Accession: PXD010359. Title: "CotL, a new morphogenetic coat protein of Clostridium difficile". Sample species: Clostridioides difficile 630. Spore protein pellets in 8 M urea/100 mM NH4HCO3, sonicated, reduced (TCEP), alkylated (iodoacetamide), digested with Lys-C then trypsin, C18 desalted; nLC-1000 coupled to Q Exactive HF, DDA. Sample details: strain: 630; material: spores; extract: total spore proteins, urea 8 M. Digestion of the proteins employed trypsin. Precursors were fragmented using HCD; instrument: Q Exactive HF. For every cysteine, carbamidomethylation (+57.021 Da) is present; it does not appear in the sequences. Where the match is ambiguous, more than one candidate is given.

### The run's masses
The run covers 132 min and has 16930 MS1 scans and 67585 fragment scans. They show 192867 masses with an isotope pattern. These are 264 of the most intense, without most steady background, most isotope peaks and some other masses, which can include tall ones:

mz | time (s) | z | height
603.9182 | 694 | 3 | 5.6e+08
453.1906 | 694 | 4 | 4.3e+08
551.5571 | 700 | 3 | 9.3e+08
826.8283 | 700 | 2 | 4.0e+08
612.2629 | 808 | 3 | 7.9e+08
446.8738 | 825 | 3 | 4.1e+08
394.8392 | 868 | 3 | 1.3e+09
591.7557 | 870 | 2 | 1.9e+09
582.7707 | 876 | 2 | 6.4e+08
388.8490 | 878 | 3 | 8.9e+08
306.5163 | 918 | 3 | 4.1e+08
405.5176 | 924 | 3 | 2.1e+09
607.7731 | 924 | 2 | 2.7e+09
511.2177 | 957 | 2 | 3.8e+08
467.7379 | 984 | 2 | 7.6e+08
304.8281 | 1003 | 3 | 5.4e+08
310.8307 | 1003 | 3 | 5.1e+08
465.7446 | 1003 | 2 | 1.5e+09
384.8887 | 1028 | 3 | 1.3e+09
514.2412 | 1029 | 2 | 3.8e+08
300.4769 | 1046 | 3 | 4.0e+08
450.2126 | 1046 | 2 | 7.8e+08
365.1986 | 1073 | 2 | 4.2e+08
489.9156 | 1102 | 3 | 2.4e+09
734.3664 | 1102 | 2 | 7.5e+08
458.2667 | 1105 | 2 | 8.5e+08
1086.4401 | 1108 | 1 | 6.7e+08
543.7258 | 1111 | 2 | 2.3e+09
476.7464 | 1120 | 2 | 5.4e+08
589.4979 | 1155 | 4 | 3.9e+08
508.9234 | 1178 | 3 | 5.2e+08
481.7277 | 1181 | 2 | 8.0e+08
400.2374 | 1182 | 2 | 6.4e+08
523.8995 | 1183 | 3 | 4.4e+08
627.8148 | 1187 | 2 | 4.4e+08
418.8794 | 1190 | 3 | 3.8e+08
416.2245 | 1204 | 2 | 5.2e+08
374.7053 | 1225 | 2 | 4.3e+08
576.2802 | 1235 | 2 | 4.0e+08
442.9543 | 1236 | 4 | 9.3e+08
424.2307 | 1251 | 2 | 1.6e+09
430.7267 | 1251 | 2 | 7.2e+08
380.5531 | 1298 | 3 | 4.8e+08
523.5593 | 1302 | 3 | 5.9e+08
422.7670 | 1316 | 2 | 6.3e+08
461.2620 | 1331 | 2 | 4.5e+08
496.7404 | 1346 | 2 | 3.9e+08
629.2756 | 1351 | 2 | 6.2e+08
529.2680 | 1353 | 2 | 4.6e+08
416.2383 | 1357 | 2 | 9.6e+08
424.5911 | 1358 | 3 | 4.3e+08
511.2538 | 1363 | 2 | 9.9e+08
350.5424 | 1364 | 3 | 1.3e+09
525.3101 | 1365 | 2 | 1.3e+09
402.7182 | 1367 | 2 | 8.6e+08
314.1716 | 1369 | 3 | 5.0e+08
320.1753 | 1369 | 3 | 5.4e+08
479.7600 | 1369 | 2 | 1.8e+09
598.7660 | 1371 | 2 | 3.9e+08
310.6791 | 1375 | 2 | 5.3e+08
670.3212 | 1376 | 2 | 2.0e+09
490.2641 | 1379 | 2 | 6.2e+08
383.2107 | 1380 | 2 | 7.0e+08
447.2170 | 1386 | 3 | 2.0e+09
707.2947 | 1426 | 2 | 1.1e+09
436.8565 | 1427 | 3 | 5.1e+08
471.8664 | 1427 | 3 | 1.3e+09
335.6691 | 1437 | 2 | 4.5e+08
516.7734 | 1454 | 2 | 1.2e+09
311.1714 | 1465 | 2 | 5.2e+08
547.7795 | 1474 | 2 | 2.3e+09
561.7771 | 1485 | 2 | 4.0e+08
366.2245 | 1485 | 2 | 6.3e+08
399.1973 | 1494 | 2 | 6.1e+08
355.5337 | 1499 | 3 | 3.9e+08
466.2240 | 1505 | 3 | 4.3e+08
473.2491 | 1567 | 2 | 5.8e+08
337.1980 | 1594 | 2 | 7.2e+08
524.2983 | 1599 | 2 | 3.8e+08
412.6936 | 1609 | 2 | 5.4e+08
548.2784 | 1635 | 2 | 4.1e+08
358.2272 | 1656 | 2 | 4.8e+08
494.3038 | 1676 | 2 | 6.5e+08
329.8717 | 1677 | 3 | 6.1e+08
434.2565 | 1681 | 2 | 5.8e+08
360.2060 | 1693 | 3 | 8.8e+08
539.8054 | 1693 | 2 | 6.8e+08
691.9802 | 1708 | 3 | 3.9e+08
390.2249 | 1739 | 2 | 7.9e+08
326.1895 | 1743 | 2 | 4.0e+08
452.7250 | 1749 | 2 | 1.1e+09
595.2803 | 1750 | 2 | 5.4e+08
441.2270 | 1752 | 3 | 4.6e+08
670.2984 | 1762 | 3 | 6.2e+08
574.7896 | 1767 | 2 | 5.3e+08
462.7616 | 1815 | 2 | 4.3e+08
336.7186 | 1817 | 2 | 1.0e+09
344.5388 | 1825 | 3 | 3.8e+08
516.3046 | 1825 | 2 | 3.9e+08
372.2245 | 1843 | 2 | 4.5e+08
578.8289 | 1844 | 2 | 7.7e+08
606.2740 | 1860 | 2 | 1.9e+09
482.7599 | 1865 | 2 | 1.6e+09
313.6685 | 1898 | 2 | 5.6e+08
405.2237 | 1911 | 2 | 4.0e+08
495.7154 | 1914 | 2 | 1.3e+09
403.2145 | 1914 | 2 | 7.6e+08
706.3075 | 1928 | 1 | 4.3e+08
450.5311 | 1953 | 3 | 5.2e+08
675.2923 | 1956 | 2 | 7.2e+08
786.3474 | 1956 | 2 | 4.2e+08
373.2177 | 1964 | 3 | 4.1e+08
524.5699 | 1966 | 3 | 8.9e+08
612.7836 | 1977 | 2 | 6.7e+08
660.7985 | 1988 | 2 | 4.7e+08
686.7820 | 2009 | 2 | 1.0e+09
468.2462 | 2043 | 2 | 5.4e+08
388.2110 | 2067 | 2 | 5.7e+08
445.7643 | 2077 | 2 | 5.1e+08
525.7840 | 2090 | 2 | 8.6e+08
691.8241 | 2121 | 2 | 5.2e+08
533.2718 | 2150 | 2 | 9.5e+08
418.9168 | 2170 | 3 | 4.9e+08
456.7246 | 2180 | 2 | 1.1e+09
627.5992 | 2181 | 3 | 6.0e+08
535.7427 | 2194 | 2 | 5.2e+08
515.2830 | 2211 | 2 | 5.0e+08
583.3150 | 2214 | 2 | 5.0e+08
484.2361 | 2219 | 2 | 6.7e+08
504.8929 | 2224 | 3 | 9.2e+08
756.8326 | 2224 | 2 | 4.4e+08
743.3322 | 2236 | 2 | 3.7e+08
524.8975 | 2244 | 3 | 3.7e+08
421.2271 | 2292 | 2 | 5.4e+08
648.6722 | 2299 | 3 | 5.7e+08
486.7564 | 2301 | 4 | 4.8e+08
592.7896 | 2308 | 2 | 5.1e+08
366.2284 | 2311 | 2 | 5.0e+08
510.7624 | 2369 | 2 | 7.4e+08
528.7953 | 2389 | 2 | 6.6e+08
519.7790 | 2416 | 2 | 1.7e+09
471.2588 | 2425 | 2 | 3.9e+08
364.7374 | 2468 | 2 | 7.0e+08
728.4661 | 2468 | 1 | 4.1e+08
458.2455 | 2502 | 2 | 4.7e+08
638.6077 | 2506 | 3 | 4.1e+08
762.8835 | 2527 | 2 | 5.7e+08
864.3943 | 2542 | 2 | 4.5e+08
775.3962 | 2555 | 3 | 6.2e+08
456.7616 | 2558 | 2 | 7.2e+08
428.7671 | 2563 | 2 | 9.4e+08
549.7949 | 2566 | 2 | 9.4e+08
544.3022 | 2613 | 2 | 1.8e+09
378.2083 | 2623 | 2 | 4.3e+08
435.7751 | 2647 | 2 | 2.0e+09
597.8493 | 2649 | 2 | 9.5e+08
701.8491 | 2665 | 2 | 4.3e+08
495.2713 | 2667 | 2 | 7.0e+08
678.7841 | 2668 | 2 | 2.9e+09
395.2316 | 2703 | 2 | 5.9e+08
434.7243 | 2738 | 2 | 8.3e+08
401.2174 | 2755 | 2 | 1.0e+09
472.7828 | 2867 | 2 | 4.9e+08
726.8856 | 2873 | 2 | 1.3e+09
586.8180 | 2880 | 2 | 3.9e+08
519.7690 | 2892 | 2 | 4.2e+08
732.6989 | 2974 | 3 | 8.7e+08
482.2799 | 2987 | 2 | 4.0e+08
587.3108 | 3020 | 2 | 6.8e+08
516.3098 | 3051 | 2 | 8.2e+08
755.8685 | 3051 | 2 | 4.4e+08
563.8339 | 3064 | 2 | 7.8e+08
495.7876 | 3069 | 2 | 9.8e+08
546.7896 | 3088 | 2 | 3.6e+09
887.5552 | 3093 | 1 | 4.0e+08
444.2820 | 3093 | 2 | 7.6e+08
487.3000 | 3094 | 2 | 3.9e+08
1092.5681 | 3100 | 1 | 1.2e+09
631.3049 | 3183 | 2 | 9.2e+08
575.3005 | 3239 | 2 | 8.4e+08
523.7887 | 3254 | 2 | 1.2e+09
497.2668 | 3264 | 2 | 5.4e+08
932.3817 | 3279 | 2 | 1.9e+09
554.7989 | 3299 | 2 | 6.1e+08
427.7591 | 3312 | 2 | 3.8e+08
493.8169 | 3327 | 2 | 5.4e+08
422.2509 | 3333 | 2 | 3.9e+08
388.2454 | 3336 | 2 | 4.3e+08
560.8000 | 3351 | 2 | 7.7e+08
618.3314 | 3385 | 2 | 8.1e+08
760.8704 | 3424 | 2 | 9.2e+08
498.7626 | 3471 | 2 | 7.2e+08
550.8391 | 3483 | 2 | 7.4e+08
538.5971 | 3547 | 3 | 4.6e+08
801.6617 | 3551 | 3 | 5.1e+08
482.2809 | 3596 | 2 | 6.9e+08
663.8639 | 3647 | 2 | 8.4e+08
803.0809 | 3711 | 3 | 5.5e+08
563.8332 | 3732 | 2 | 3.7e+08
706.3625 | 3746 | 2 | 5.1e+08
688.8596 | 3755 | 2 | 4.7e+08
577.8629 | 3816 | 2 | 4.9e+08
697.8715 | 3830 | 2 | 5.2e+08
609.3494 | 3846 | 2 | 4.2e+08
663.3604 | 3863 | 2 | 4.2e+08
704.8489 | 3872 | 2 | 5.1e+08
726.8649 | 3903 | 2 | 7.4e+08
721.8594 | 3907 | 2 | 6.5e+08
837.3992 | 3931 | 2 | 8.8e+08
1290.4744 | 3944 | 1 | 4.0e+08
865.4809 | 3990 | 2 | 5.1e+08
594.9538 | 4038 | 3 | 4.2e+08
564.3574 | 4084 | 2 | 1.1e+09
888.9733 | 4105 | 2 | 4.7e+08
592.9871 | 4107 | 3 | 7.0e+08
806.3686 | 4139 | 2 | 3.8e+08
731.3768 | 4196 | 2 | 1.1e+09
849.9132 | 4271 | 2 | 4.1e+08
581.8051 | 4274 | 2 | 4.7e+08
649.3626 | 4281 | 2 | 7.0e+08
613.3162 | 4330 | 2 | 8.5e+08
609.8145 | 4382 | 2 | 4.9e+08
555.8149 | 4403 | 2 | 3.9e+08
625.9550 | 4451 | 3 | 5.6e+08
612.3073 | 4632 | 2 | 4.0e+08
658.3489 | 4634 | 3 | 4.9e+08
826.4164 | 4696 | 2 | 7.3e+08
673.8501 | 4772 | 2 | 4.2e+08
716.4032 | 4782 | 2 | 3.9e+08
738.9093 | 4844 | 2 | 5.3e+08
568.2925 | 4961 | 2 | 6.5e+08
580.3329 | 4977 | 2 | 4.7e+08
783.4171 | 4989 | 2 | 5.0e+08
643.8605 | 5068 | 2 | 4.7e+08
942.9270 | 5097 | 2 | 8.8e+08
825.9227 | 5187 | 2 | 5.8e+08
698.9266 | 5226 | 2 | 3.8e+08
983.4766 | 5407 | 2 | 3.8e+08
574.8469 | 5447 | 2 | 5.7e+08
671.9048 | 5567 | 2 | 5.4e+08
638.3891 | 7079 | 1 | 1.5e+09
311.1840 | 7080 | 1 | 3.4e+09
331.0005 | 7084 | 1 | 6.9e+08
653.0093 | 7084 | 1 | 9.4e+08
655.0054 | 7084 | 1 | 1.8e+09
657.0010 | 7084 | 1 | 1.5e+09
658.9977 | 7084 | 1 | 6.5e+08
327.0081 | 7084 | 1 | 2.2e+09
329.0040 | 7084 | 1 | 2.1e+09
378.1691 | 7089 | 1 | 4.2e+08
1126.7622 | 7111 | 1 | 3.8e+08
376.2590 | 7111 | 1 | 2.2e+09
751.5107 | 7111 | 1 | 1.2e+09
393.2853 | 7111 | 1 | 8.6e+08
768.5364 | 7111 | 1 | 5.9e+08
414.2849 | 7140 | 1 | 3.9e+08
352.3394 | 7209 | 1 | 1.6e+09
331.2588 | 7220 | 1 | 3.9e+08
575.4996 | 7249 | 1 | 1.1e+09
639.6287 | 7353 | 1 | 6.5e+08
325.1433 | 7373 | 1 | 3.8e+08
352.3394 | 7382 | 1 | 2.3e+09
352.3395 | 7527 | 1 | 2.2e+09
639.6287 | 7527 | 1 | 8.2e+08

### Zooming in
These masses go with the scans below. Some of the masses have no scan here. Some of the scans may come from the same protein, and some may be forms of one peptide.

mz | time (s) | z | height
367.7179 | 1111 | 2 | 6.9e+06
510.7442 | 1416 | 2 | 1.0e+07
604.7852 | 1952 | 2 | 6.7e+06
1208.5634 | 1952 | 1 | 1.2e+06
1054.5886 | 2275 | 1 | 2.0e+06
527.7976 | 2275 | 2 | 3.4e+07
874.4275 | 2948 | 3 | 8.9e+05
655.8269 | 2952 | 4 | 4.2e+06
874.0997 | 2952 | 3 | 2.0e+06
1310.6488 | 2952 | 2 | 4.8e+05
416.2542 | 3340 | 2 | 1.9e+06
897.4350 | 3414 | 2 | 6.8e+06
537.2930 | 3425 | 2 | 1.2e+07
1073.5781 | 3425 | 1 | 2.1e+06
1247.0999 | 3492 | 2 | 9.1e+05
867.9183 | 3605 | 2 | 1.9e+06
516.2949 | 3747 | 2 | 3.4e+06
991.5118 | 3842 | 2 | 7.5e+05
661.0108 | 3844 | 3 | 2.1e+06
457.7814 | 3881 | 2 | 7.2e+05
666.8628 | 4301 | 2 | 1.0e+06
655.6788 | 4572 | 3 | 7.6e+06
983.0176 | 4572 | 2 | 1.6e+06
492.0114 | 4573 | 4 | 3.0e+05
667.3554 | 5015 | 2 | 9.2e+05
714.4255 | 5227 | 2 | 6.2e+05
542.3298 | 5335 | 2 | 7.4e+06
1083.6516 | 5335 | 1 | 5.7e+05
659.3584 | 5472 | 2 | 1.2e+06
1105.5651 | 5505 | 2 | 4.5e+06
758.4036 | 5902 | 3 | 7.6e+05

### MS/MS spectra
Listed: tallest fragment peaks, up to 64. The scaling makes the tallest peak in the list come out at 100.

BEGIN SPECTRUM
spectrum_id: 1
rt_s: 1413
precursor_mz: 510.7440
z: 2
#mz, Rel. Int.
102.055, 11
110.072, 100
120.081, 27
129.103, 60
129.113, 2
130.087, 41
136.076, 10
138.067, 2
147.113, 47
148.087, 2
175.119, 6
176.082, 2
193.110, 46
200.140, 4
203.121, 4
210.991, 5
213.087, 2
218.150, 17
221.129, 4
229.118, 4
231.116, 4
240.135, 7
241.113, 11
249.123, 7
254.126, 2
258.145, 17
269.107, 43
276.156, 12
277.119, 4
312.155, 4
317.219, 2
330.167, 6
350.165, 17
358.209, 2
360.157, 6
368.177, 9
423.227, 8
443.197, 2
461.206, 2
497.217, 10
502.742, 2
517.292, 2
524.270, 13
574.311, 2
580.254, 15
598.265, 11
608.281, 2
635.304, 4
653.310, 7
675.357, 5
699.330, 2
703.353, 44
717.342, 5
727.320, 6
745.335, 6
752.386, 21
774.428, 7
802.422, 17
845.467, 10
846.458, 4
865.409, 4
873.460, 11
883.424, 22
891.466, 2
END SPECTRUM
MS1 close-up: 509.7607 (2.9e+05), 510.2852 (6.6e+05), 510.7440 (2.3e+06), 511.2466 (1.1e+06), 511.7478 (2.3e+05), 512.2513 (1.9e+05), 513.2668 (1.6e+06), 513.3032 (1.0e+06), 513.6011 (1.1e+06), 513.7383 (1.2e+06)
Peptide call: HMVETFEK (prob. 0.99)
Identified fragments: 102.055: immonium E | 110.072: immonium H | 120.081: immonium F | 129.103: y1-H2O | 130.087: y1-NH3 | 147.113: y1 | 203.121: internal MV-CO | 221.129: internal TF-CO | 229.118: internal VE | 231.116: internal MV | 241.113: a2 | 249.123: internal TF | 254.126: y4-NH3 2+ | 258.145: y2-H2O | 269.107: b2 | 276.156: y2 | 277.119: internal FE | 312.155: internal VET-H2O | 330.167: internal VET | 350.165: b3-H2O | 360.157: internal MVE | 368.177: b3 | 423.227: y3 | 461.206: internal MVET | 497.217: b4 | 524.270: y4 | 580.254: b5-H2O | 598.265: b5 | 635.304: y5-H2O | 653.310: y5 | 717.342: a6 | 727.320: b6-H2O | 745.335: b6 | 752.386: y6 | 865.409: y7-H2O | 883.424: y7
Probably mixed in: NRVFGEVAK, 2+, precursor 510.29. Ions: 218.150: y2 | 317.219: y3 | 517.292: b4 | 574.311: b5 | 703.353: b6 | 802.422: b7 | 873.460: b8

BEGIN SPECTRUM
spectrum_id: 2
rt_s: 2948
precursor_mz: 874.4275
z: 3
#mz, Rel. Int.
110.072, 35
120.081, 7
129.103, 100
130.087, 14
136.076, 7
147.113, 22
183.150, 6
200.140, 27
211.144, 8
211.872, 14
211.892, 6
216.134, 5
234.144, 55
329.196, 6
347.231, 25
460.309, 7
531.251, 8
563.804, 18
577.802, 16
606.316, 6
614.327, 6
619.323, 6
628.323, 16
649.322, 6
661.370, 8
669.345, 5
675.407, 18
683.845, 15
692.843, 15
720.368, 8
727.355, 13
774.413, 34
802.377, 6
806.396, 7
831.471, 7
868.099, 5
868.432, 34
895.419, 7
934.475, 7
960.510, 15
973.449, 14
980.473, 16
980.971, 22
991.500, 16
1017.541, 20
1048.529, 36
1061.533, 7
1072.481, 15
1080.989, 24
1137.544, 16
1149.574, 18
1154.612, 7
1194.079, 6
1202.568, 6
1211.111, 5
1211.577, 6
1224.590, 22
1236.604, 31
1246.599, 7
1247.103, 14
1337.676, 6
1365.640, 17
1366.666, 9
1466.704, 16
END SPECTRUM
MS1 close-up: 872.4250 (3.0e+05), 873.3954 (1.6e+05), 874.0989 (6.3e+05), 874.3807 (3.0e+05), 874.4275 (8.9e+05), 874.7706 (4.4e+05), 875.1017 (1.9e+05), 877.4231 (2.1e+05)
Peptide call: KAFSNLGIEGHTESTGGGSDTNILSK at M+1 (prob. 0.90)
Identified fragments: 110.072: immonium H | 120.081: immonium F | 129.103: y1-H2O | 130.087: y1-NH3 | 147.113: y1 | 200.140: b2 | 216.134: y2-H2O | 234.144: y2 | 329.196: b3-H2O | 347.231: y3 | 460.309: y4 | 531.251: b5-NH3 | 577.802: b11 2+ | 619.323: b12-H2O 2+ | 628.323: b12 2+ | 661.370: b6 | 675.407: y6 | 683.845: b13-H2O 2+ | 692.843: b13 2+ | 727.355: b14-H2O 2+ | 802.377: y16 2+ | 806.396: b16-H2O 2+ | 831.471: b8 | 868.099: parent-H2O 3+ | 868.432: parent-NH3 3+ | 895.419: y18 2+ | 934.475: y9 | 960.510: b9 | 973.449: b20 2+ | 980.473: y20 2+ | 980.971: y20 2+ isotope | 991.500: y10 | 1017.541: b10 | 1048.529: y11 | 1072.481: b22-NH3 2+ | 1080.989: b22 2+ | 1137.544: b23 2+ | 1149.574: y12 | 1154.612: b11 | 1194.079: b24 2+ | 1202.568: y24-NH3 2+ | 1236.604: y13 | 1246.599: y25 2+ | 1247.103: y25 2+ isotope | 1365.640: y14 | 1366.666: b13-H2O | 1466.704: y15

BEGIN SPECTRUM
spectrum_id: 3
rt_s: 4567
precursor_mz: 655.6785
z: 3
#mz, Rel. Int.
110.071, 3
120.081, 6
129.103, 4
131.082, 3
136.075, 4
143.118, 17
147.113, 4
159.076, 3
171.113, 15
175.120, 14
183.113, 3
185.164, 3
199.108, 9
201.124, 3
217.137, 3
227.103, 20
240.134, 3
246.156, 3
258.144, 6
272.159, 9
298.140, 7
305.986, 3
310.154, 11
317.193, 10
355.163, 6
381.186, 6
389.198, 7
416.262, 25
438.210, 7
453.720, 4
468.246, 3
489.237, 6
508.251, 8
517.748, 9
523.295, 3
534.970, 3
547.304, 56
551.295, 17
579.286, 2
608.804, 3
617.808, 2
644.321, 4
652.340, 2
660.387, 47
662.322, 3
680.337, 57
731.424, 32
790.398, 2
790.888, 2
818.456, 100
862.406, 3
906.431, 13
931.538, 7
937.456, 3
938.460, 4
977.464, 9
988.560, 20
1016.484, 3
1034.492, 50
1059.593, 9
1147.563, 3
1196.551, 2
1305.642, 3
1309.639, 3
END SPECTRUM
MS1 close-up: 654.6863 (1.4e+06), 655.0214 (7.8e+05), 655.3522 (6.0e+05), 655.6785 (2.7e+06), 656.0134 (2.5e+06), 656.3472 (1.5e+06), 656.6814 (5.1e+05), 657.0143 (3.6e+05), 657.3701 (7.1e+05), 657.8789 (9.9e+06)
Peptide call: TAHAGLEPEAGISAIMVAAR (prob. 0.99)
Identified fragments: 110.071: immonium H | 131.082: internal SA-CO | 143.118: internal GL-CO | 159.076: internal SA | 171.113: internal GL | 175.120: y1 | 183.113: internal IS-H2O | 199.108: internal EP-CO | 201.124: internal IS | 227.103: internal EP | 240.134: internal GIS-H2O | 246.156: y2 | 258.144: internal GIS | 272.159: internal ISA | 298.140: internal PEA | 310.154: b3 | 317.193: y3 | 355.163: internal PEAG | 381.186: b4 | 389.198: b8 2+ | 416.262: y4 | 438.210: b5 | 453.720: b9 2+ | 468.246: internal PEAGI | 489.237: b10 2+ | 517.748: b11 2+ | 547.304: y5 | 551.295: b6 | 608.804: b13-H2O 2+ | 617.808: b13 2+ | 644.321: b14-H2O 2+ | 652.340: a7 | 660.387: y6 | 662.322: b7-H2O | 680.337: b7 | 731.424: y7 | 818.456: y8 | 906.431: b9 | 931.538: y9 | 977.464: b10 | 988.560: y10 | 1016.484: b11-H2O | 1034.492: b11 | 1059.593: y11 | 1147.563: b12 | 1305.642: b14

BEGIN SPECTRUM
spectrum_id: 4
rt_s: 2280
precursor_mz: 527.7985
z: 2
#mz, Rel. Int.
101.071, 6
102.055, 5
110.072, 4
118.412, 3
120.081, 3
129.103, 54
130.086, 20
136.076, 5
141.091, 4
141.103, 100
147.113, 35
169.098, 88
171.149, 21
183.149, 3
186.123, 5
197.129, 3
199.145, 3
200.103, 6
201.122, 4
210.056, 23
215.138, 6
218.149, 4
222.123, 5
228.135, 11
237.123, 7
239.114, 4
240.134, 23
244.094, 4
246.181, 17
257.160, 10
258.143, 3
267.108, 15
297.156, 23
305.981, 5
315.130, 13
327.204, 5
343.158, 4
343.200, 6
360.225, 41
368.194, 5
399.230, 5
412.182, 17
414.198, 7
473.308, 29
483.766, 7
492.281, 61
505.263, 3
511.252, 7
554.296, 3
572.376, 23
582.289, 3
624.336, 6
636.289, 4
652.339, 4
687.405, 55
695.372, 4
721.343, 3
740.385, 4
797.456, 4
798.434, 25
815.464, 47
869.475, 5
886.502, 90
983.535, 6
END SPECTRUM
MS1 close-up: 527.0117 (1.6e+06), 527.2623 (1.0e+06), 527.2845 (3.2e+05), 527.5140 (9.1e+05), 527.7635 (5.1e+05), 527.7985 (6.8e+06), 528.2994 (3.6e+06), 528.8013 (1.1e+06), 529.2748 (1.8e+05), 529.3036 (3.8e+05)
Peptide call: APAQDVINVK (prob. 0.99)
Identified fragments: 101.071: immonium Q | 129.103: y1-H2O | 130.086: y1-NH3 | 141.103: a2 | 147.113: y1 | 169.098: b2 | 200.103: internal AQ | 222.123: b3-H2O | 228.135: internal IN | 240.134: b3 | 244.094: internal QD | 246.181: y2 | 297.156: internal PAQ | 315.130: internal AQD | 327.204: internal VIN | 343.200: y3-NH3 | 360.225: y3 | 368.194: b4 | 399.230: y7-H2O 2+ | 412.182: internal PAQD | 414.198: internal AQDV | 473.308: y4 | 483.766: y9-NH3 2+ | 492.281: y9 2+ | 511.252: internal PAQDV | 554.296: a6 | 572.376: y5 | 582.289: b6 | 624.336: internal PAQDVI | 687.405: y6 | 695.372: b7 | 797.456: y7-H2O | 798.434: y7-NH3 | 815.464: y7 | 869.475: y8-NH3 | 886.502: y8

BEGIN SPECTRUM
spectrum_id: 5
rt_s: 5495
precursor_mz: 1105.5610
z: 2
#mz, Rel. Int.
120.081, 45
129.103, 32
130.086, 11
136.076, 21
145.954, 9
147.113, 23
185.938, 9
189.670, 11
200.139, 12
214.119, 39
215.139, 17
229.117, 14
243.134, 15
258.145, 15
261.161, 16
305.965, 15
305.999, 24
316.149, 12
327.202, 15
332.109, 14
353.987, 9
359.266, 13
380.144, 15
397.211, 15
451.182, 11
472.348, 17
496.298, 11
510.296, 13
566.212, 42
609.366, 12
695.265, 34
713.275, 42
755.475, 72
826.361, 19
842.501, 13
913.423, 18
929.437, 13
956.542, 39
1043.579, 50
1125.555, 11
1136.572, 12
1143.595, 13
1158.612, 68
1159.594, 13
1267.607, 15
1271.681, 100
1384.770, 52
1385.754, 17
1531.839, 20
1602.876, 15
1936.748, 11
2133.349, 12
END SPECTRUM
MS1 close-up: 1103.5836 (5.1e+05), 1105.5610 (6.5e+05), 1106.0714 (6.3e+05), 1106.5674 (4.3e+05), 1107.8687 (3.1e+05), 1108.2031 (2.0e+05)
Peptide call: IDSEYAFILDSGGSPGEIIVK (prob. 0.99)
Identified fragments: 120.081: immonium F | 129.103: y1-H2O | 130.086: y1-NH3 | 136.076: immonium Y | 147.113: y1 | 215.139: internal EI-CO | 229.117: b2 | 243.134: internal EI | 261.161: internal FI | 316.149: b3 | 332.109: internal DSE | 359.266: y3 | 380.144: internal SEY | 397.211: internal PGEI | 451.182: internal SEYA | 472.348: y4 | 510.296: internal PGEII | 755.475: y7 | 826.361: b7 | 842.501: y8 | 956.542: y10 | 1043.579: y11 | 1158.612: y12 | 1271.681: y13 | 1384.770: y14 | 1531.839: y15 | 1602.876: y16

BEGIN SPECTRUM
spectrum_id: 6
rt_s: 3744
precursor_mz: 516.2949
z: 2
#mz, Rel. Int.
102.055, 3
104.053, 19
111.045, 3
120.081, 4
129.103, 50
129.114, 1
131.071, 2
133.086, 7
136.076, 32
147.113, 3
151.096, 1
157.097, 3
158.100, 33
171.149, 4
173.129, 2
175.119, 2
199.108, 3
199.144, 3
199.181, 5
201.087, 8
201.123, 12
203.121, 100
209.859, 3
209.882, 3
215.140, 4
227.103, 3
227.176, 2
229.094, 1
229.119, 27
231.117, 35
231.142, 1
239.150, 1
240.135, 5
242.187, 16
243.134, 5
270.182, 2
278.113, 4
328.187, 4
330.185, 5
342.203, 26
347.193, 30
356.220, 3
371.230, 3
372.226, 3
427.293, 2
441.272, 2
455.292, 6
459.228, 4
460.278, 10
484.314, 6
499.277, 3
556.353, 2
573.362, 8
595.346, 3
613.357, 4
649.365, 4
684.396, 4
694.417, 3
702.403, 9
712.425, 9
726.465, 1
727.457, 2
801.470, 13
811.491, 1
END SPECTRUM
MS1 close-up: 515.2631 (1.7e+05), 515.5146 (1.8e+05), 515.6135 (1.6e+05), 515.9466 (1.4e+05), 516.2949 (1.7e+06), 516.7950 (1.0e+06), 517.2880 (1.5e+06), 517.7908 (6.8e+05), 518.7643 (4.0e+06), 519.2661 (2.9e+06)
Peptide call: MVVEIIKEA (prob. 0.99)
Identified fragments: 102.055: immonium E | 104.053: immonium M | 171.149: internal VV-CO | 199.144: internal VV | 199.181: internal II-CO | 201.087: y2-H2O | 201.123: internal VE-CO | 203.121: a2 | 215.140: internal EI-CO | 227.176: internal II | 229.119: internal VE | 231.117: b2 | 242.187: internal IK | 243.134: internal EI | 328.187: internal VVE | 330.185: b3 | 342.203: internal VEI | 347.193: y3 | 356.220: internal EII | 371.230: internal IKE | 441.272: internal VVEI | 459.228: b4 | 460.278: y4 | 484.314: internal EIIK | 573.362: y5 | 684.396: y6-H2O | 702.403: y6 | 801.470: y7

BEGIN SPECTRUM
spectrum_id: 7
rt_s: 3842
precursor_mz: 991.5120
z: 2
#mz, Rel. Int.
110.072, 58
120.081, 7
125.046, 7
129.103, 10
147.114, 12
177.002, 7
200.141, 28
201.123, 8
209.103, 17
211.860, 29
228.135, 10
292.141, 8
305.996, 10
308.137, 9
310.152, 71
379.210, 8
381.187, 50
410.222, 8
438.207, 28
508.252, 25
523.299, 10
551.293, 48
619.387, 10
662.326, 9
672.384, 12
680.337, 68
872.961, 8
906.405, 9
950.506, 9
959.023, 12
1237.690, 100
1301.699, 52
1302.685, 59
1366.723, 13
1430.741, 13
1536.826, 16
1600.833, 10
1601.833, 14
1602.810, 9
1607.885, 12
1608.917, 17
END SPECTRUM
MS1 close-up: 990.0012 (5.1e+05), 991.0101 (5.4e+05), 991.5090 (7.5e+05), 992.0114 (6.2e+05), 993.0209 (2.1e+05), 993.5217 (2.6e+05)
Peptide call: TAHAGLEPEAGISAIM[+15.9949]VAAR at M+1 (prob. 0.90)
Identified fragments: 110.072: immonium H | 201.123: internal IS | 209.103: internal AH | 292.141: b3-H2O | 310.152: b3 | 379.210: internal HAGL | 381.187: b4 | 438.207: b5 | 523.299: a6 | 551.293: b6 | 662.326: b7-H2O | 680.337: b7 | 1237.690: y13-CH4SO | 1301.699: y13 | 1430.741: y14 | 1600.833: y16 | 1601.833: y16 isotope | 1607.885: y17-CH4SO

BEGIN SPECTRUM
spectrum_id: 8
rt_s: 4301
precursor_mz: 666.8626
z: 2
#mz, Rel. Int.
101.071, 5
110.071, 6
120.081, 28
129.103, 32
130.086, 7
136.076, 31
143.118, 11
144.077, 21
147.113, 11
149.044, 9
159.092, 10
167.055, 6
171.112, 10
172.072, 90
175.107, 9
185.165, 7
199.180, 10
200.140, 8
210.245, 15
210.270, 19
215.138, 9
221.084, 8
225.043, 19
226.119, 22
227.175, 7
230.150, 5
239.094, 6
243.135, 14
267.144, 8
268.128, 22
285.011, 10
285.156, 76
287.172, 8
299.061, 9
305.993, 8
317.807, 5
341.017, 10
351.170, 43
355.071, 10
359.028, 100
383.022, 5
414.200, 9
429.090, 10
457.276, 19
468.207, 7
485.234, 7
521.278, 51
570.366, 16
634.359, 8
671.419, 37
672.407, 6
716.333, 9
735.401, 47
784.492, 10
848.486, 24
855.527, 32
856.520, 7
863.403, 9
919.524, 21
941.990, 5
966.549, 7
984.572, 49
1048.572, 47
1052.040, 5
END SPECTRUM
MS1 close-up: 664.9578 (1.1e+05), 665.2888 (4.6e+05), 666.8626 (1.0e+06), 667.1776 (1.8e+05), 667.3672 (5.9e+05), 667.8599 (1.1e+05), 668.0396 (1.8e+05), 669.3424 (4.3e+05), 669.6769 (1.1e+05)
Peptide call: NGIEAITLGIGM[+15.9949]K (prob. 0.99)
Identified fragments: 129.103: y1-H2O | 130.086: y1-NH3 | 143.118: internal GI-CO | 144.077: a2 | 147.113: y1 | 171.112: internal GI | 172.072: b2 | 215.138: internal IT | 230.150: y2-CH4SO | 243.135: internal IE | 267.144: b3-H2O | 268.128: b3-NH3 | 285.156: b3 | 287.172: y3-CH4SO | 351.170: y3 | 414.200: b4 | 457.276: y5-CH4SO | 468.207: b5-NH3 | 485.234: b5 | 521.278: y5 | 634.359: y6 | 735.401: y7 | 784.492: y8-CH4SO | 848.486: y8 | 855.527: y9-CH4SO | 919.524: y9 | 984.572: y10-CH4SO | 1048.572: y10

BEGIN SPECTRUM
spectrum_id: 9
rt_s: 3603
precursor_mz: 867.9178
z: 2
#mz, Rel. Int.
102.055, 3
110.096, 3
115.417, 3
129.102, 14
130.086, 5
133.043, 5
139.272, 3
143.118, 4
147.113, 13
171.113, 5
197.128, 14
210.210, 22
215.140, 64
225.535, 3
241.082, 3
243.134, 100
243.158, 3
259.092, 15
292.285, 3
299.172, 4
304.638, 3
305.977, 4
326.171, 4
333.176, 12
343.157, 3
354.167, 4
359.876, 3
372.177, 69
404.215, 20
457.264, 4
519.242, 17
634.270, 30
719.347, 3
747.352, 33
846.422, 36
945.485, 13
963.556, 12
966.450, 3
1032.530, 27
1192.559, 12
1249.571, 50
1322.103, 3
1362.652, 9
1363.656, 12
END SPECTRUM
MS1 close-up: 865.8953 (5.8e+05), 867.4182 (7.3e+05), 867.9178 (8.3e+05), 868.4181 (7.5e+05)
Peptide call: LEEIGCSVVIDDAGEK at M+1 (prob. 0.99)
Identified fragments: 102.055: immonium E | 129.102: y1-H2O | 130.086: y1-NH3 | 133.043: immonium C(cam) | 143.118: internal IG-CO | 147.113: y1 | 171.113: internal IG | 215.140: a2 | 241.082: internal EE-H2O | 243.134: b2 | 259.092: internal EE | 333.176: y3 | 354.167: b3-H2O | 372.177: b3 | 404.215: y4 | 519.242: y5 | 634.270: y6 | 747.352: y7 | 846.422: y8 | 945.485: y9 | 1032.530: y10 | 1192.559: y11 | 1249.571: y12 | 1362.652: y13 | 1363.656: y13 isotope

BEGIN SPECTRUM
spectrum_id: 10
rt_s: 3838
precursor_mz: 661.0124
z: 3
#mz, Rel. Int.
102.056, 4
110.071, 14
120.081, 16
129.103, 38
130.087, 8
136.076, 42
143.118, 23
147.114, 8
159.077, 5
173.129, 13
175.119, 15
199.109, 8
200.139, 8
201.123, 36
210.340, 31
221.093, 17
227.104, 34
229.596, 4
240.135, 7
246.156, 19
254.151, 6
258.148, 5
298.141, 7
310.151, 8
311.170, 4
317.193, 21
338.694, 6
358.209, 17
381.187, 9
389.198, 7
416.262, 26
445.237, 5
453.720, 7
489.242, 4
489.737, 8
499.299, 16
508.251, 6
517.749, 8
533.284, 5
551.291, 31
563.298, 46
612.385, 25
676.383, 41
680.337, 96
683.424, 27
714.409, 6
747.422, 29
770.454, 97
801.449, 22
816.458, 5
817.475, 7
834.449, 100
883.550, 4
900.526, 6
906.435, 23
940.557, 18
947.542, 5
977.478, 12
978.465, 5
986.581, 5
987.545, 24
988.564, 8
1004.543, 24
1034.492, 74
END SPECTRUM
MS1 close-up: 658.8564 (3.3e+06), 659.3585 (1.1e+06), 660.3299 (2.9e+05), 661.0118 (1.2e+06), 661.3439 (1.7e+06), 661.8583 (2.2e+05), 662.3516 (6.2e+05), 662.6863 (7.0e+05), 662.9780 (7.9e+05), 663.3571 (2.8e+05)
Against scan 3, the neutral mass is about 16.00 Da heavier. The peaks in common include scan 3's b10, b10 2+, b11, b11 2+, y1, y2, y3 and y4. Moved by the same mass: scan 3's y5 to 563.298, y6 to 676.383, y7 to 747.422, y8 to 834.449, y9 to 947.542.
Peptide call: TAHAGLEPEAGISAIM[+15.9949]VAAR (prob. 0.99)
Identified fragments: 102.056: immonium E | 110.071: immonium H | 159.077: internal SA | 173.129: internal IS-CO | 175.119: y1 | 199.109: internal EP-CO | 201.123: internal IS | 227.104: internal EP | 246.156: y2 | 298.141: internal PEA | 310.151: b3 | 317.193: y3 | 338.694: y6 2+ | 381.187: b4 | 389.198: b8 2+ | 416.262: y4 | 453.720: b9 2+ | 489.242: b10 2+ | 499.299: y5-CH4SO | 517.749: b11 2+ | 533.284: b6-H2O | 551.291: b6 | 563.298: y5 | 612.385: y6-CH4SO | 676.383: y6 | 680.337: b7 | 683.424: y7-CH4SO | 747.422: y7 | 770.454: y8-CH4SO | 834.449: y8 | 906.435: b9 | 940.557: y10-CH4SO | 947.542: y9 | 977.478: b10 | 1034.492: b11
Probably mixed in: YGLSVSGIVSPNK, 2+, precursor 660.86. Ions: 147.114: y1 | 221.093: b2 | 358.209: y3 | 445.237: y4 | 801.449: y8 | 987.545: y10

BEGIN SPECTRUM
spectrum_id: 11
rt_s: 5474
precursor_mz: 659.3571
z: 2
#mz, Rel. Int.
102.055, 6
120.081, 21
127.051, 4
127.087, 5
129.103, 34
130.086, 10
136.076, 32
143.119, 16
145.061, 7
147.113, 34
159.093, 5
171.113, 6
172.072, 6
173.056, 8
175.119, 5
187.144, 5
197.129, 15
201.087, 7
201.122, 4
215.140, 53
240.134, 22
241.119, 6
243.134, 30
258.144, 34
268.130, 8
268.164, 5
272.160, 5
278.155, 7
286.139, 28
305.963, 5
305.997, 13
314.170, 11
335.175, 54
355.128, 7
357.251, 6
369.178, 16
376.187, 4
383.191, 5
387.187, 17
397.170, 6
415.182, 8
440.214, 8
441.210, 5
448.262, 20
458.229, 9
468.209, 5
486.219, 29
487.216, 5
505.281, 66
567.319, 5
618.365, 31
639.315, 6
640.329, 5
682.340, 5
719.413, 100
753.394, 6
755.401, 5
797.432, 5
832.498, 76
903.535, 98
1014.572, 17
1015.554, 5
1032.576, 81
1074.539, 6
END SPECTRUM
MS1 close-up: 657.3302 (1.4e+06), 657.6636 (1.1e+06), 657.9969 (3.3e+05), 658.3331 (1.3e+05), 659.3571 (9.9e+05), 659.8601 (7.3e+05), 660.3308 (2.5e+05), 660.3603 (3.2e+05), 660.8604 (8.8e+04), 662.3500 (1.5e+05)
Peptide call: N[+0.9840]GIEAITLGIGMK (prob. 0.98)
Identified fragments: 102.055: immonium E | 129.103: y1-H2O | 130.086: y1-NH3 | 143.119: internal GI-CO | 145.061: a2 | 147.113: y1 | 171.113: internal GI | 173.056: b2 | 187.144: internal IT-CO | 197.129: internal IT-H2O | 201.087: internal EA | 215.140: internal IT | 243.134: internal IE | 258.144: a3 | 268.130: b3-H2O | 272.160: internal TLG | 278.155: y2 | 286.139: b3 | 314.170: internal IEA | 335.175: y3 | 387.187: a4 | 397.170: b4-H2O | 415.182: b4 | 448.262: y4 | 468.209: b5-H2O | 486.219: b5 | 505.281: y5 | 618.365: y6 | 682.340: b7-H2O | 719.413: y7 | 832.498: y8 | 903.535: y9 | 1014.572: y10-H2O | 1015.554: y10-NH3 | 1032.576: y10

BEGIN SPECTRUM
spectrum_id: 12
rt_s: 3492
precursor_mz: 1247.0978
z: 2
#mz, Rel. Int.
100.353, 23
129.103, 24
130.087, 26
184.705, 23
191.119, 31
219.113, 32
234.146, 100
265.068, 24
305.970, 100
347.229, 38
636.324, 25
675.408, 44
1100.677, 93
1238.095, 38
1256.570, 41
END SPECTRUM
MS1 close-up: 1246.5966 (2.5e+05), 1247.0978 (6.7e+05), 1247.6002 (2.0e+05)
Peptide call: AFSNLGIEGHTESTGGGSDTNILSK at M+1 (prob. 0.60)
Identified fragments: 129.103: y1-H2O | 130.087: y1-NH3 | 191.119: a2 | 219.113: b2 | 234.146: y2 | 347.229: y3 | 675.408: y6 | 1238.095: parent-NH3 2+

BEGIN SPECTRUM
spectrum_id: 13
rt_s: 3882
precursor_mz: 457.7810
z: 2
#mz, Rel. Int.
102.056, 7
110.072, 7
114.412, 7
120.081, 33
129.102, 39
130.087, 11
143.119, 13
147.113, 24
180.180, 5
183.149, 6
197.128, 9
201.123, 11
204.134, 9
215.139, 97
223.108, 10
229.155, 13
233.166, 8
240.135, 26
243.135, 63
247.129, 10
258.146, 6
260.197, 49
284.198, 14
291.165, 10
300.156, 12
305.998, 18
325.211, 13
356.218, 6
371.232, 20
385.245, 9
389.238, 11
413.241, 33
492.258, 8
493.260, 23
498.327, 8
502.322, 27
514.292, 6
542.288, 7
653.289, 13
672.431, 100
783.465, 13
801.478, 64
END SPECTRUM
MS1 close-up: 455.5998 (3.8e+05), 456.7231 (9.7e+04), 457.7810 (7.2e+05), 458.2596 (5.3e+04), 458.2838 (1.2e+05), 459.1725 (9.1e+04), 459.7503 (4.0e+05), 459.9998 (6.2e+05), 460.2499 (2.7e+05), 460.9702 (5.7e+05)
Peptide call: IEGILELK (prob. 0.99)
Identified fragments: 102.056: immonium E | 129.102: y1-H2O | 130.087: y1-NH3 | 147.113: y1 | 215.139: a2 | 243.135: b2 | 260.197: y2 | 284.198: internal GIL | 300.156: b3 | 356.218: internal ILE | 371.232: y3-H2O | 385.245: a4 | 389.238: y3 | 413.241: b4 | 502.322: y4 | 672.431: y6 | 783.465: y7-H2O | 801.478: y7

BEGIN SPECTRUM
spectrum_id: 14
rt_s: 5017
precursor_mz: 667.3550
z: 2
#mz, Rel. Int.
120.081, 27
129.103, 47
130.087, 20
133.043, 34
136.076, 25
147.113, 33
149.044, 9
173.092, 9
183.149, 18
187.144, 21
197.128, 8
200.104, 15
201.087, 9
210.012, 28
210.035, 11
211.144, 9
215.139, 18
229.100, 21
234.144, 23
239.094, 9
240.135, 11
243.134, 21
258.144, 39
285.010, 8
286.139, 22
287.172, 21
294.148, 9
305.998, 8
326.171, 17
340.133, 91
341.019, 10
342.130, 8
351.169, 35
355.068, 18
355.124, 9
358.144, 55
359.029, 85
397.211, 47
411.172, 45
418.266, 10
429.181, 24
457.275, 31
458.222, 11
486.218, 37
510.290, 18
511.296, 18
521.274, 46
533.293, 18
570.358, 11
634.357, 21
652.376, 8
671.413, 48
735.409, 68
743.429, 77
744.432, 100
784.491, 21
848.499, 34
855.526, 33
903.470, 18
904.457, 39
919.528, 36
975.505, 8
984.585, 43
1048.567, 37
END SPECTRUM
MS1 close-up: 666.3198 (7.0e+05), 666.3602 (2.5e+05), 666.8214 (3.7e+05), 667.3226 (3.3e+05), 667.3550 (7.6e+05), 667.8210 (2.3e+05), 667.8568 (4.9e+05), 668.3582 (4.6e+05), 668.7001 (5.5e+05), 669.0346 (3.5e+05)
Compared with scan 8, the neutral mass is about 0.98 Da heavier. The peaks in common include scan 8's y1, y3, y5, y6, y7, y8, y9 and y10. Shifted by that mass: that scan's b3 to 286.139, b5 to 486.218.
Peptide call: N[+0.9840]GIEAITLGIGM[+15.9949]K (prob. 0.98)
Identified fragments: 129.103: y1-H2O | 130.087: y1-NH3 | 147.113: y1 | 258.144: a3 | 286.139: b3 | 287.172: y3-CH4SO | 294.148: y2 | 351.169: y3 | 457.275: y5-CH4SO | 458.222: a5 | 486.218: b5 | 521.274: y5 | 570.358: y6-CH4SO | 634.357: y6 | 735.409: y7 | 784.491: y8-CH4SO | 848.499: y8 | 855.526: y9-CH4SO | 919.528: y9 | 1048.567: y10

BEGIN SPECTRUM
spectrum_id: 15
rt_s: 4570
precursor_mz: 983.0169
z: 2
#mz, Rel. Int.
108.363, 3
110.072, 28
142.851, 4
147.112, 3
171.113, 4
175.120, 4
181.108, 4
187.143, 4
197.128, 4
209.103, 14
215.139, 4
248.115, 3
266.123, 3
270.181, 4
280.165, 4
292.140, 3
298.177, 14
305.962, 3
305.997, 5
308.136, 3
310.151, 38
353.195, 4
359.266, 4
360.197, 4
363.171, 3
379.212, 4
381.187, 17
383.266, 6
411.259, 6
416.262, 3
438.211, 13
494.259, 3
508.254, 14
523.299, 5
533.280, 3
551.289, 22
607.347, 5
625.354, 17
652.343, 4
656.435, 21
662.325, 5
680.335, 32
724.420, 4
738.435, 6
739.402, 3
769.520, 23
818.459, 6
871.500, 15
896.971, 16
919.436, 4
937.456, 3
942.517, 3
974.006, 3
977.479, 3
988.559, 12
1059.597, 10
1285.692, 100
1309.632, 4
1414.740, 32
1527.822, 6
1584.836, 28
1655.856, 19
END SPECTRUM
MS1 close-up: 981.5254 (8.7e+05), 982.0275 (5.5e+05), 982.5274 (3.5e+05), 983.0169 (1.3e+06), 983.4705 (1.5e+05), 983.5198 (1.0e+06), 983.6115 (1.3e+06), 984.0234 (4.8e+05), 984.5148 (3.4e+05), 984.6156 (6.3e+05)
The same neutral mass as scan 3, in a different charge state and at about the same time. Recurring here: scan 3's b6, b7, b10, y1, y4, y8, y10 and y11.
Peptide call: TAHAGLEPEAGISAIMVAAR (prob. 0.99)
Identified fragments: 110.072: immonium H | 171.113: internal GL | 175.120: y1 | 181.108: internal AH-CO | 209.103: internal AH | 266.123: internal HAG | 292.140: b3-H2O | 310.151: b3 | 353.195: a4 | 363.171: b4-H2O | 379.212: internal HAGL | 381.187: b4 | 416.262: y4 | 438.211: b5 | 523.299: a6 | 533.280: b6-H2O | 551.289: b6 | 652.343: a7 | 662.325: b7-H2O | 680.335: b7 | 818.459: y8 | 896.971: y18 2+ | 974.006: parent-H2O 2+ | 977.479: b10 | 988.559: y10 | 1059.597: y11 | 1285.692: y13 | 1414.740: y14 | 1527.822: y15 | 1584.836: y16 | 1655.856: y17

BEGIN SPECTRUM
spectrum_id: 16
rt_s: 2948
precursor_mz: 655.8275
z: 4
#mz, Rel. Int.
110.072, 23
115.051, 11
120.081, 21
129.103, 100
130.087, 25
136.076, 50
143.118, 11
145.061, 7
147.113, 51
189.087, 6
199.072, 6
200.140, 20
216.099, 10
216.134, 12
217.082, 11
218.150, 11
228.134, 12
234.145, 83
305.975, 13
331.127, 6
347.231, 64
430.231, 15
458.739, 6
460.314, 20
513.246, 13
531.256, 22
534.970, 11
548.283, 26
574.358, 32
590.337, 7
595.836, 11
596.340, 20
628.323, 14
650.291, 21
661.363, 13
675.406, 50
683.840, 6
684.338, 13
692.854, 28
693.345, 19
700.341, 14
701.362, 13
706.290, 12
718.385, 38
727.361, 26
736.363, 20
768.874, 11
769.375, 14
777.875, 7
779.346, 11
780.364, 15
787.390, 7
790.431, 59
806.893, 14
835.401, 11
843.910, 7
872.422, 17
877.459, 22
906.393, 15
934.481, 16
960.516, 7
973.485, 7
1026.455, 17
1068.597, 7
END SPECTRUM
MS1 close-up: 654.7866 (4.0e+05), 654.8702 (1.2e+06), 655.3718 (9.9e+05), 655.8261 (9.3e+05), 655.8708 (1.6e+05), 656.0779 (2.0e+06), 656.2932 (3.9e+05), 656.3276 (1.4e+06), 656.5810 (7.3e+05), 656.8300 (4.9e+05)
Peptide call: KAFSNLGIEGHTESTGGGSDTNILSK (prob. 0.99)
Identified fragments: 110.072: immonium H | 115.051: internal GG | 120.081: immonium F | 129.103: y1-H2O | 130.087: y1-NH3 | 145.061: internal GS | 147.113: y1 | 189.087: internal ST | 199.072: internal ES-H2O | 200.140: b2 | 216.099: internal TN | 216.134: y2-H2O | 217.082: internal ES | 228.134: internal NL | 234.145: y2 | 331.127: internal DTN | 347.231: y3 | 430.231: y8-H2O 2+ | 458.739: y9-H2O 2+ | 460.314: y4 | 531.256: b5-NH3 | 548.283: b5 | 574.358: y5 | 628.323: b12 2+ | 661.363: b6 | 675.406: y6 | 683.840: b13-H2O 2+ | 684.338: b13-NH3 2+ | 692.854: b13 2+ | 701.362: b7-NH3 | 718.385: b7 | 727.361: b14-H2O 2+ | 736.363: b14 2+ | 777.875: b15-H2O 2+ | 790.431: y7 | 806.893: b16-NH3 2+ | 835.401: b17-NH3 2+ | 843.910: b17 2+ | 872.422: b18 2+ | 877.459: y8 | 934.481: y9 | 960.516: b9 | 973.485: y10-H2O

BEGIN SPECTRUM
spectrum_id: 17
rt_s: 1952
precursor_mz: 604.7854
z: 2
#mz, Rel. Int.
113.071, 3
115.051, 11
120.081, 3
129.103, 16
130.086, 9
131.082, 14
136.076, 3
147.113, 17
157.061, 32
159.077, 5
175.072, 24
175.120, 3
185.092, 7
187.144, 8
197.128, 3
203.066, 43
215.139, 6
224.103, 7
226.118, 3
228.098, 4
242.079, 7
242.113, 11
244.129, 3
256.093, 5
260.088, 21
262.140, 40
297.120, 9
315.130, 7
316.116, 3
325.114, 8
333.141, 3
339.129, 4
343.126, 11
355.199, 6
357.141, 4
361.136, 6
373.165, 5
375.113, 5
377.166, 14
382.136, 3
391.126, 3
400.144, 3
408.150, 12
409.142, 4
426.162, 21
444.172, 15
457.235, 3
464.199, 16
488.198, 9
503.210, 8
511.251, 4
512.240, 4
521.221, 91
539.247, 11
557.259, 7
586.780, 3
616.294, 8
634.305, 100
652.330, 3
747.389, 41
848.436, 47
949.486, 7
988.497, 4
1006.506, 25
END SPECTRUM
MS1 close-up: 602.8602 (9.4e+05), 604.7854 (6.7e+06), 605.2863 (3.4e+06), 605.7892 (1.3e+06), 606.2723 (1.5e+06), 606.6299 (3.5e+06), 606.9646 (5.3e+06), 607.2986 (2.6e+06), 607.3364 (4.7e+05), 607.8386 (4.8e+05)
Peptide call: SDGTTILGSDDK (prob. 0.99)
Identified fragments: 129.103: y1-H2O | 130.086: y1-NH3 | 131.082: internal GT-CO | 147.113: y1 | 159.077: internal GT | 175.072: a2 | 187.144: internal TI-CO | 197.128: internal TI-H2O | 203.066: b2 | 215.139: internal TI | 242.079: b3-H2O | 244.129: y2-H2O | 260.088: b3 | 262.140: y2 | 333.141: a4 | 343.126: b4-H2O | 361.136: b4 | 375.113: internal GSDD | 377.166: y3 | 444.172: b5-H2O | 464.199: y4 | 503.210: y5-H2O | 521.221: y5 | 557.259: b6-H2O | 616.294: y6-H2O | 634.305: y6 | 747.389: y7 | 848.436: y8 | 949.486: y9 | 988.497: y10-H2O | 1006.506: y10

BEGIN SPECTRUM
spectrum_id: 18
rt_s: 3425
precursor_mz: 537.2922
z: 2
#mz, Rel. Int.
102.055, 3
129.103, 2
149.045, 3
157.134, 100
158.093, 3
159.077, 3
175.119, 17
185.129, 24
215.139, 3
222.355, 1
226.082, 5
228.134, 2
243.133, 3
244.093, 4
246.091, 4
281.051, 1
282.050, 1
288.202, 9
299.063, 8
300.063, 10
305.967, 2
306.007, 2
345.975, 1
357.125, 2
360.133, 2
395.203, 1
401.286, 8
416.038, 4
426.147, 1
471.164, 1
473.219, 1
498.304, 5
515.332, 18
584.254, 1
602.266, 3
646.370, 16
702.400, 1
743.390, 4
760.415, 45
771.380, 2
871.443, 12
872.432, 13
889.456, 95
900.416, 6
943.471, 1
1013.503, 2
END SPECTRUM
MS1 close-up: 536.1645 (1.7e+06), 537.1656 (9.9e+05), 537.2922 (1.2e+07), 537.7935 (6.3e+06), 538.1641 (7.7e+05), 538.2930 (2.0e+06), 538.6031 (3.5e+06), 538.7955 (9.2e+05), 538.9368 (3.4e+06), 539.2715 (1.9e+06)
Peptide call: AIENMNLLR (prob. 0.99)
Identified fragments: 102.055: immonium E | 157.134: a2 | 158.093: y1-NH3 | 175.119: y1 | 185.129: b2 | 215.139: internal IE-CO | 226.082: internal EN-H2O | 228.134: internal NL | 243.133: internal IE | 244.093: internal EN | 246.091: internal NM | 288.202: y2 | 360.133: internal NMN | 401.286: y3 | 473.219: internal NMNL | 498.304: y4-NH3 | 515.332: y4 | 646.370: y5 | 743.390: y6-NH3 | 760.415: y6 | 871.443: y7-H2O | 872.432: y7-NH3 | 889.456: y7

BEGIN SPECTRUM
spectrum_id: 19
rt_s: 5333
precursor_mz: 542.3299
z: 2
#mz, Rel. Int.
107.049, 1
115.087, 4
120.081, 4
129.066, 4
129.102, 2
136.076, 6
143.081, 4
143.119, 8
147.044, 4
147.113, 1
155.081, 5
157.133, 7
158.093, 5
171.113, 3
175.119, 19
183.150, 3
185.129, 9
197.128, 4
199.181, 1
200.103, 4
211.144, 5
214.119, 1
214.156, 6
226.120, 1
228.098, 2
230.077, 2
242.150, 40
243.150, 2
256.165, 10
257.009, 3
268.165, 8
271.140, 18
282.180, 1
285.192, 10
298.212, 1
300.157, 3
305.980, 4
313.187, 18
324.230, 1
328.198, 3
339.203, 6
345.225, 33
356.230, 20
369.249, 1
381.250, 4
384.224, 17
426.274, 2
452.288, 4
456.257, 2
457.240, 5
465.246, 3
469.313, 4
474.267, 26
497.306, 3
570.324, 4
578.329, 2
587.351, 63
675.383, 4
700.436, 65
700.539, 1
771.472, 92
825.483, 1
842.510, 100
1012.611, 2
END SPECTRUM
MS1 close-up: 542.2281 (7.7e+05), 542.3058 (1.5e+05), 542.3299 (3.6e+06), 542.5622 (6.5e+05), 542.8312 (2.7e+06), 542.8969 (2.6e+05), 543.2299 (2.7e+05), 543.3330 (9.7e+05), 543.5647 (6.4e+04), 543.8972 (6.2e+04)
Peptide call: AGIAAILEGLR (prob. 0.99)
Identified fragments: 115.087: internal AA-CO | 129.066: b2 | 143.081: internal AA | 143.119: internal GI-CO | 157.133: internal IA-CO | 158.093: y1-NH3 | 171.113: internal GI | 175.119: y1 | 185.129: internal IA | 214.156: a3 | 242.150: b3 | 256.165: internal IAA | 285.192: a4 | 298.212: internal AIL | 300.157: internal LEG | 313.187: b4 | 328.198: y3-NH3 | 345.225: y3 | 356.230: a5 | 369.249: internal IAAI | 384.224: b5 | 456.257: y4-H2O | 457.240: y4-NH3 | 469.313: a6 | 474.267: y4 | 497.306: b6 | 570.324: y5-NH3 | 587.351: y5 | 700.436: y6 | 771.472: y7 | 825.483: y8-NH3 | 842.510: y8 | 1012.611: y10

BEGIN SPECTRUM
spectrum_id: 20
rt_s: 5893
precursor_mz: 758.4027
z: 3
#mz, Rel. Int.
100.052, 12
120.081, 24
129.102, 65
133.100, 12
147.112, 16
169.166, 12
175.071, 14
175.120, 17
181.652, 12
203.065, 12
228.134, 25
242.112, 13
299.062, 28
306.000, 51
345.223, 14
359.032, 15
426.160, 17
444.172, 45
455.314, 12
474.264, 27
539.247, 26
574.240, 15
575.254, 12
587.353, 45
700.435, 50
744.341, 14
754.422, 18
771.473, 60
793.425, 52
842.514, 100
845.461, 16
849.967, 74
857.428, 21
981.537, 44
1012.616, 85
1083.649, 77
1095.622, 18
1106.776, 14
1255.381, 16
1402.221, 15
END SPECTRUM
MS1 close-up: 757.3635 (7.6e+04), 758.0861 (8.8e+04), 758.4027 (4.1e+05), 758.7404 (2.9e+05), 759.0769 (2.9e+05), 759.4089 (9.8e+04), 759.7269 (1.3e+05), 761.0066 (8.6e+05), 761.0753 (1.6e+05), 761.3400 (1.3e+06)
Relative to scan 19, this peptide measures about 1189.54 Da heavier. The peaks in common include that scan's y1, y3, y4, y5, y6, y7, y8 and y10.
Peptide call: SDGTTILGSDDKAGIAAILEGLR (prob. 0.99)
Identified fragments: 175.071: a2 | 175.120: y1 | 203.065: b2 | 345.223: y3 | 444.172: b5-H2O | 474.264: y4 | 587.353: y5 | 700.435: y6 | 771.473: y7 | 793.425: y16 2+ | 842.514: y8 | 849.967: y17 2+ | 1012.616: y10 | 1083.649: y11

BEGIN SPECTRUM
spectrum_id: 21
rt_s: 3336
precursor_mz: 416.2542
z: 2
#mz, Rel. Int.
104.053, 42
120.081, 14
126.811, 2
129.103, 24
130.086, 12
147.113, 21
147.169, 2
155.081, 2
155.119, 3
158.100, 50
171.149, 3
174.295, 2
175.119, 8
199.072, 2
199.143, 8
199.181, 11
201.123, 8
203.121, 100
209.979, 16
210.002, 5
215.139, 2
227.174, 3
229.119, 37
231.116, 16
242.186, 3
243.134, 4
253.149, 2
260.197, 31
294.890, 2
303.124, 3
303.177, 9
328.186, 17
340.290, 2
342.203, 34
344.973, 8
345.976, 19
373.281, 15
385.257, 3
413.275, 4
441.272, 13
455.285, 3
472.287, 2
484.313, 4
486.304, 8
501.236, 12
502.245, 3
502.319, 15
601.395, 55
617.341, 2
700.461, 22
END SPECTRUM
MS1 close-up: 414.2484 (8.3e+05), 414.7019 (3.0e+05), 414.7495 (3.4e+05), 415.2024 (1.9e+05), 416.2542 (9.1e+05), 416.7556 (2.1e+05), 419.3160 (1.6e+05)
Against scan 6, this peptide measures about 200.08 Da lighter. Shared peaks include scan 6's b2. Moved by the same mass: that scan's y3 to 147.113 (y1 here), y4 to 260.197 (y2 here), y5 to 373.281 (y3 here), y6 to 502.319 (y4 here), y7 to 601.395 (y5 here).
Peptide call: MVVEIIK (prob. 0.99)
Identified fragments: 104.053: immonium M | 129.103: y1-H2O | 130.086: y1-NH3 | 147.113: y1 | 171.149: internal VV-CO | 199.143: internal VV | 199.181: internal II-CO | 201.123: internal VE-CO | 203.121: a2 | 215.139: internal EI-CO | 227.174: internal II | 229.119: internal VE | 231.116: b2 | 242.186: y2-H2O | 243.134: internal EI | 260.197: y2 | 328.186: internal VVE | 342.203: internal VEI | 373.281: y3 | 441.272: internal VVEI | 455.285: internal VEII | 484.313: y4-H2O | 502.319: y4 | 601.395: y5 | 700.461: y6

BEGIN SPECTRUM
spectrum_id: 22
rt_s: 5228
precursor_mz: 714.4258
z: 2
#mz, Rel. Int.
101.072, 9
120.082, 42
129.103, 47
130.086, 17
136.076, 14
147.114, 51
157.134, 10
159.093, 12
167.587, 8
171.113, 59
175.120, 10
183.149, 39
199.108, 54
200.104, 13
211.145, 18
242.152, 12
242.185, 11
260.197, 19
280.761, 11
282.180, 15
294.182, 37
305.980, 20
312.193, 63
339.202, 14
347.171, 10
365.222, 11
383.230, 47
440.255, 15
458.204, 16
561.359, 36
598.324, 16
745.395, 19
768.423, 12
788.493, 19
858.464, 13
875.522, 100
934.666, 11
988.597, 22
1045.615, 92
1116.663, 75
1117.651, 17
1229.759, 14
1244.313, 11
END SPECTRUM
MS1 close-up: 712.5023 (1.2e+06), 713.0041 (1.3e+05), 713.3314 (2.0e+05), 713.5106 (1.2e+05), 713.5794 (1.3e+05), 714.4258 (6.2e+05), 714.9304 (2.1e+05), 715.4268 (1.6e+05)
Peptide call: TPLAGISGAVSTIIK (prob. 0.99)
Identified fragments: 129.103: y1-H2O | 130.086: y1-NH3 | 147.114: y1 | 171.113: a2 | 183.149: internal PL-CO | 199.108: b2 | 211.145: internal PL | 242.152: internal LAG | 242.185: y2-H2O | 260.197: y2 | 282.180: internal PLA | 294.182: b3-H2O | 312.193: b3 | 339.202: internal PLAG | 365.222: b4-H2O | 383.230: b4 | 440.255: b5 | 561.359: y5 | 768.423: b9 | 788.493: y8 | 875.522: y9 | 988.597: y10 | 1045.615: y11 | 1116.663: y12 | 1229.759: y13

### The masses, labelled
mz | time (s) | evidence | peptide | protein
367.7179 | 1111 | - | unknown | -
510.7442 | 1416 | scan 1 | HMVETFEK | Peptidase T, M20B family (Q181C0)
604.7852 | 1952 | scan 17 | SDGTTILGSDDK | Peptidase T, M20B family (Q181C0)
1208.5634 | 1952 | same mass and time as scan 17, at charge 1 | SDGTTILGSDDK | Peptidase T, M20B family (Q181C0)
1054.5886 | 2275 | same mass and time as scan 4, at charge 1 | APAQDVINVK | Peptidase T, M20B family (Q181C0)
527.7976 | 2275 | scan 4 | APAQDVINVK | Peptidase T, M20B family (Q181C0)
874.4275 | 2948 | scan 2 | KAFSNLGIEGHTESTGGGSDTNILSK at M+1 | Peptidase T, M20B family (Q181C0)
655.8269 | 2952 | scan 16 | KAFSNLGIEGHTESTGGGSDTNILSK | Peptidase T, M20B family (Q181C0)
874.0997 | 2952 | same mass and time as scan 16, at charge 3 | KAFSNLGIEGHTESTGGGSDTNILSK | Peptidase T, M20B family (Q181C0)
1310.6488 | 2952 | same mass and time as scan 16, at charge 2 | KAFSNLGIEGHTESTGGGSDTNILSK | Peptidase T, M20B family (Q181C0)
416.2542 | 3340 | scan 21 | MVVEIIK | Peptidase T, M20B family (Q181C0)
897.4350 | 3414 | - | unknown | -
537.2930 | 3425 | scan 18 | AIENMNLLR | Peptidase T, M20B family (Q181C0)
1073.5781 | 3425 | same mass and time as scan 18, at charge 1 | AIENMNLLR | Peptidase T, M20B family (Q181C0)
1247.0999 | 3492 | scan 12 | AFSNLGIEGHTESTGGGSDTNILSK at M+1 (uncertain) | Peptidase T, M20B family (Q181C0), if the peptide is right
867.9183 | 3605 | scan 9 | LEEIGCSVVIDDAGEK at M+1 | Peptidase T, M20B family (Q181C0)
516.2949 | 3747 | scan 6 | MVVEIIKEA | Peptidase T, M20B family (Q181C0)
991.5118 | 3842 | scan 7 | TAHAGLEPEAGISAIM[+15.9949]VAAR at M+1 | Peptidase T, M20B family (Q181C0)
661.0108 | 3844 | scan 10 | TAHAGLEPEAGISAIM[+15.9949]VAAR | Peptidase T, M20B family (Q181C0)
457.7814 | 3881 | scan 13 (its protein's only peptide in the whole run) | IEGILELK | Transcriptional regulator, Phage-type (Q18BP5) (rests on one peptide)
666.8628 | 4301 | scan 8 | NGIEAITLGIGM[+15.9949]K | Peptidase T, M20B family (Q181C0)
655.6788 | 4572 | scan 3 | TAHAGLEPEAGISAIMVAAR | Peptidase T, M20B family (Q181C0)
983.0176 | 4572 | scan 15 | TAHAGLEPEAGISAIMVAAR | Peptidase T, M20B family (Q181C0)
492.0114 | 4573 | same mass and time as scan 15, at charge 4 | TAHAGLEPEAGISAIMVAAR | Peptidase T, M20B family (Q181C0)
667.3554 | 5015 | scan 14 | N[+0.9840]GIEAITLGIGM[+15.9949]K | Peptidase T, M20B family (Q181C0)
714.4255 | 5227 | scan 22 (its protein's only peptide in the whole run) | TPLAGISGAVSTIIK | kdpD (rests on one peptide)
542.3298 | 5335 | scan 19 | AGIAAILEGLR | Peptidase T, M20B family (Q181C0)
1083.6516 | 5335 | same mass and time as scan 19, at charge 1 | AGIAAILEGLR | Peptidase T, M20B family (Q181C0)
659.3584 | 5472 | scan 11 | N[+0.9840]GIEAITLGIGMK | Peptidase T, M20B family (Q181C0)
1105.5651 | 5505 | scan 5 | IDSEYAFILDSGGSPGEIIVK | Peptidase T, M20B family (Q181C0)
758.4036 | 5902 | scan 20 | SDGTTILGSDDKAGIAAILEGLR | Peptidase T, M20B family (Q181C0)

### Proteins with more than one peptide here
- Scans 1, 2, 3, 4, 5, 6, 7, 8, 9, 10, 11, 14, 15, 16, 17, 18, 19, 20 and 21: 13 peptides of Peptidase T, M20B family (CD630_35210, Q181C0). These scans cover residues 35-50, 99-121, 156-186, 191-219, 264-271, 305-343 and 363-371 of its 371 residues. Scan 12 may belong here too.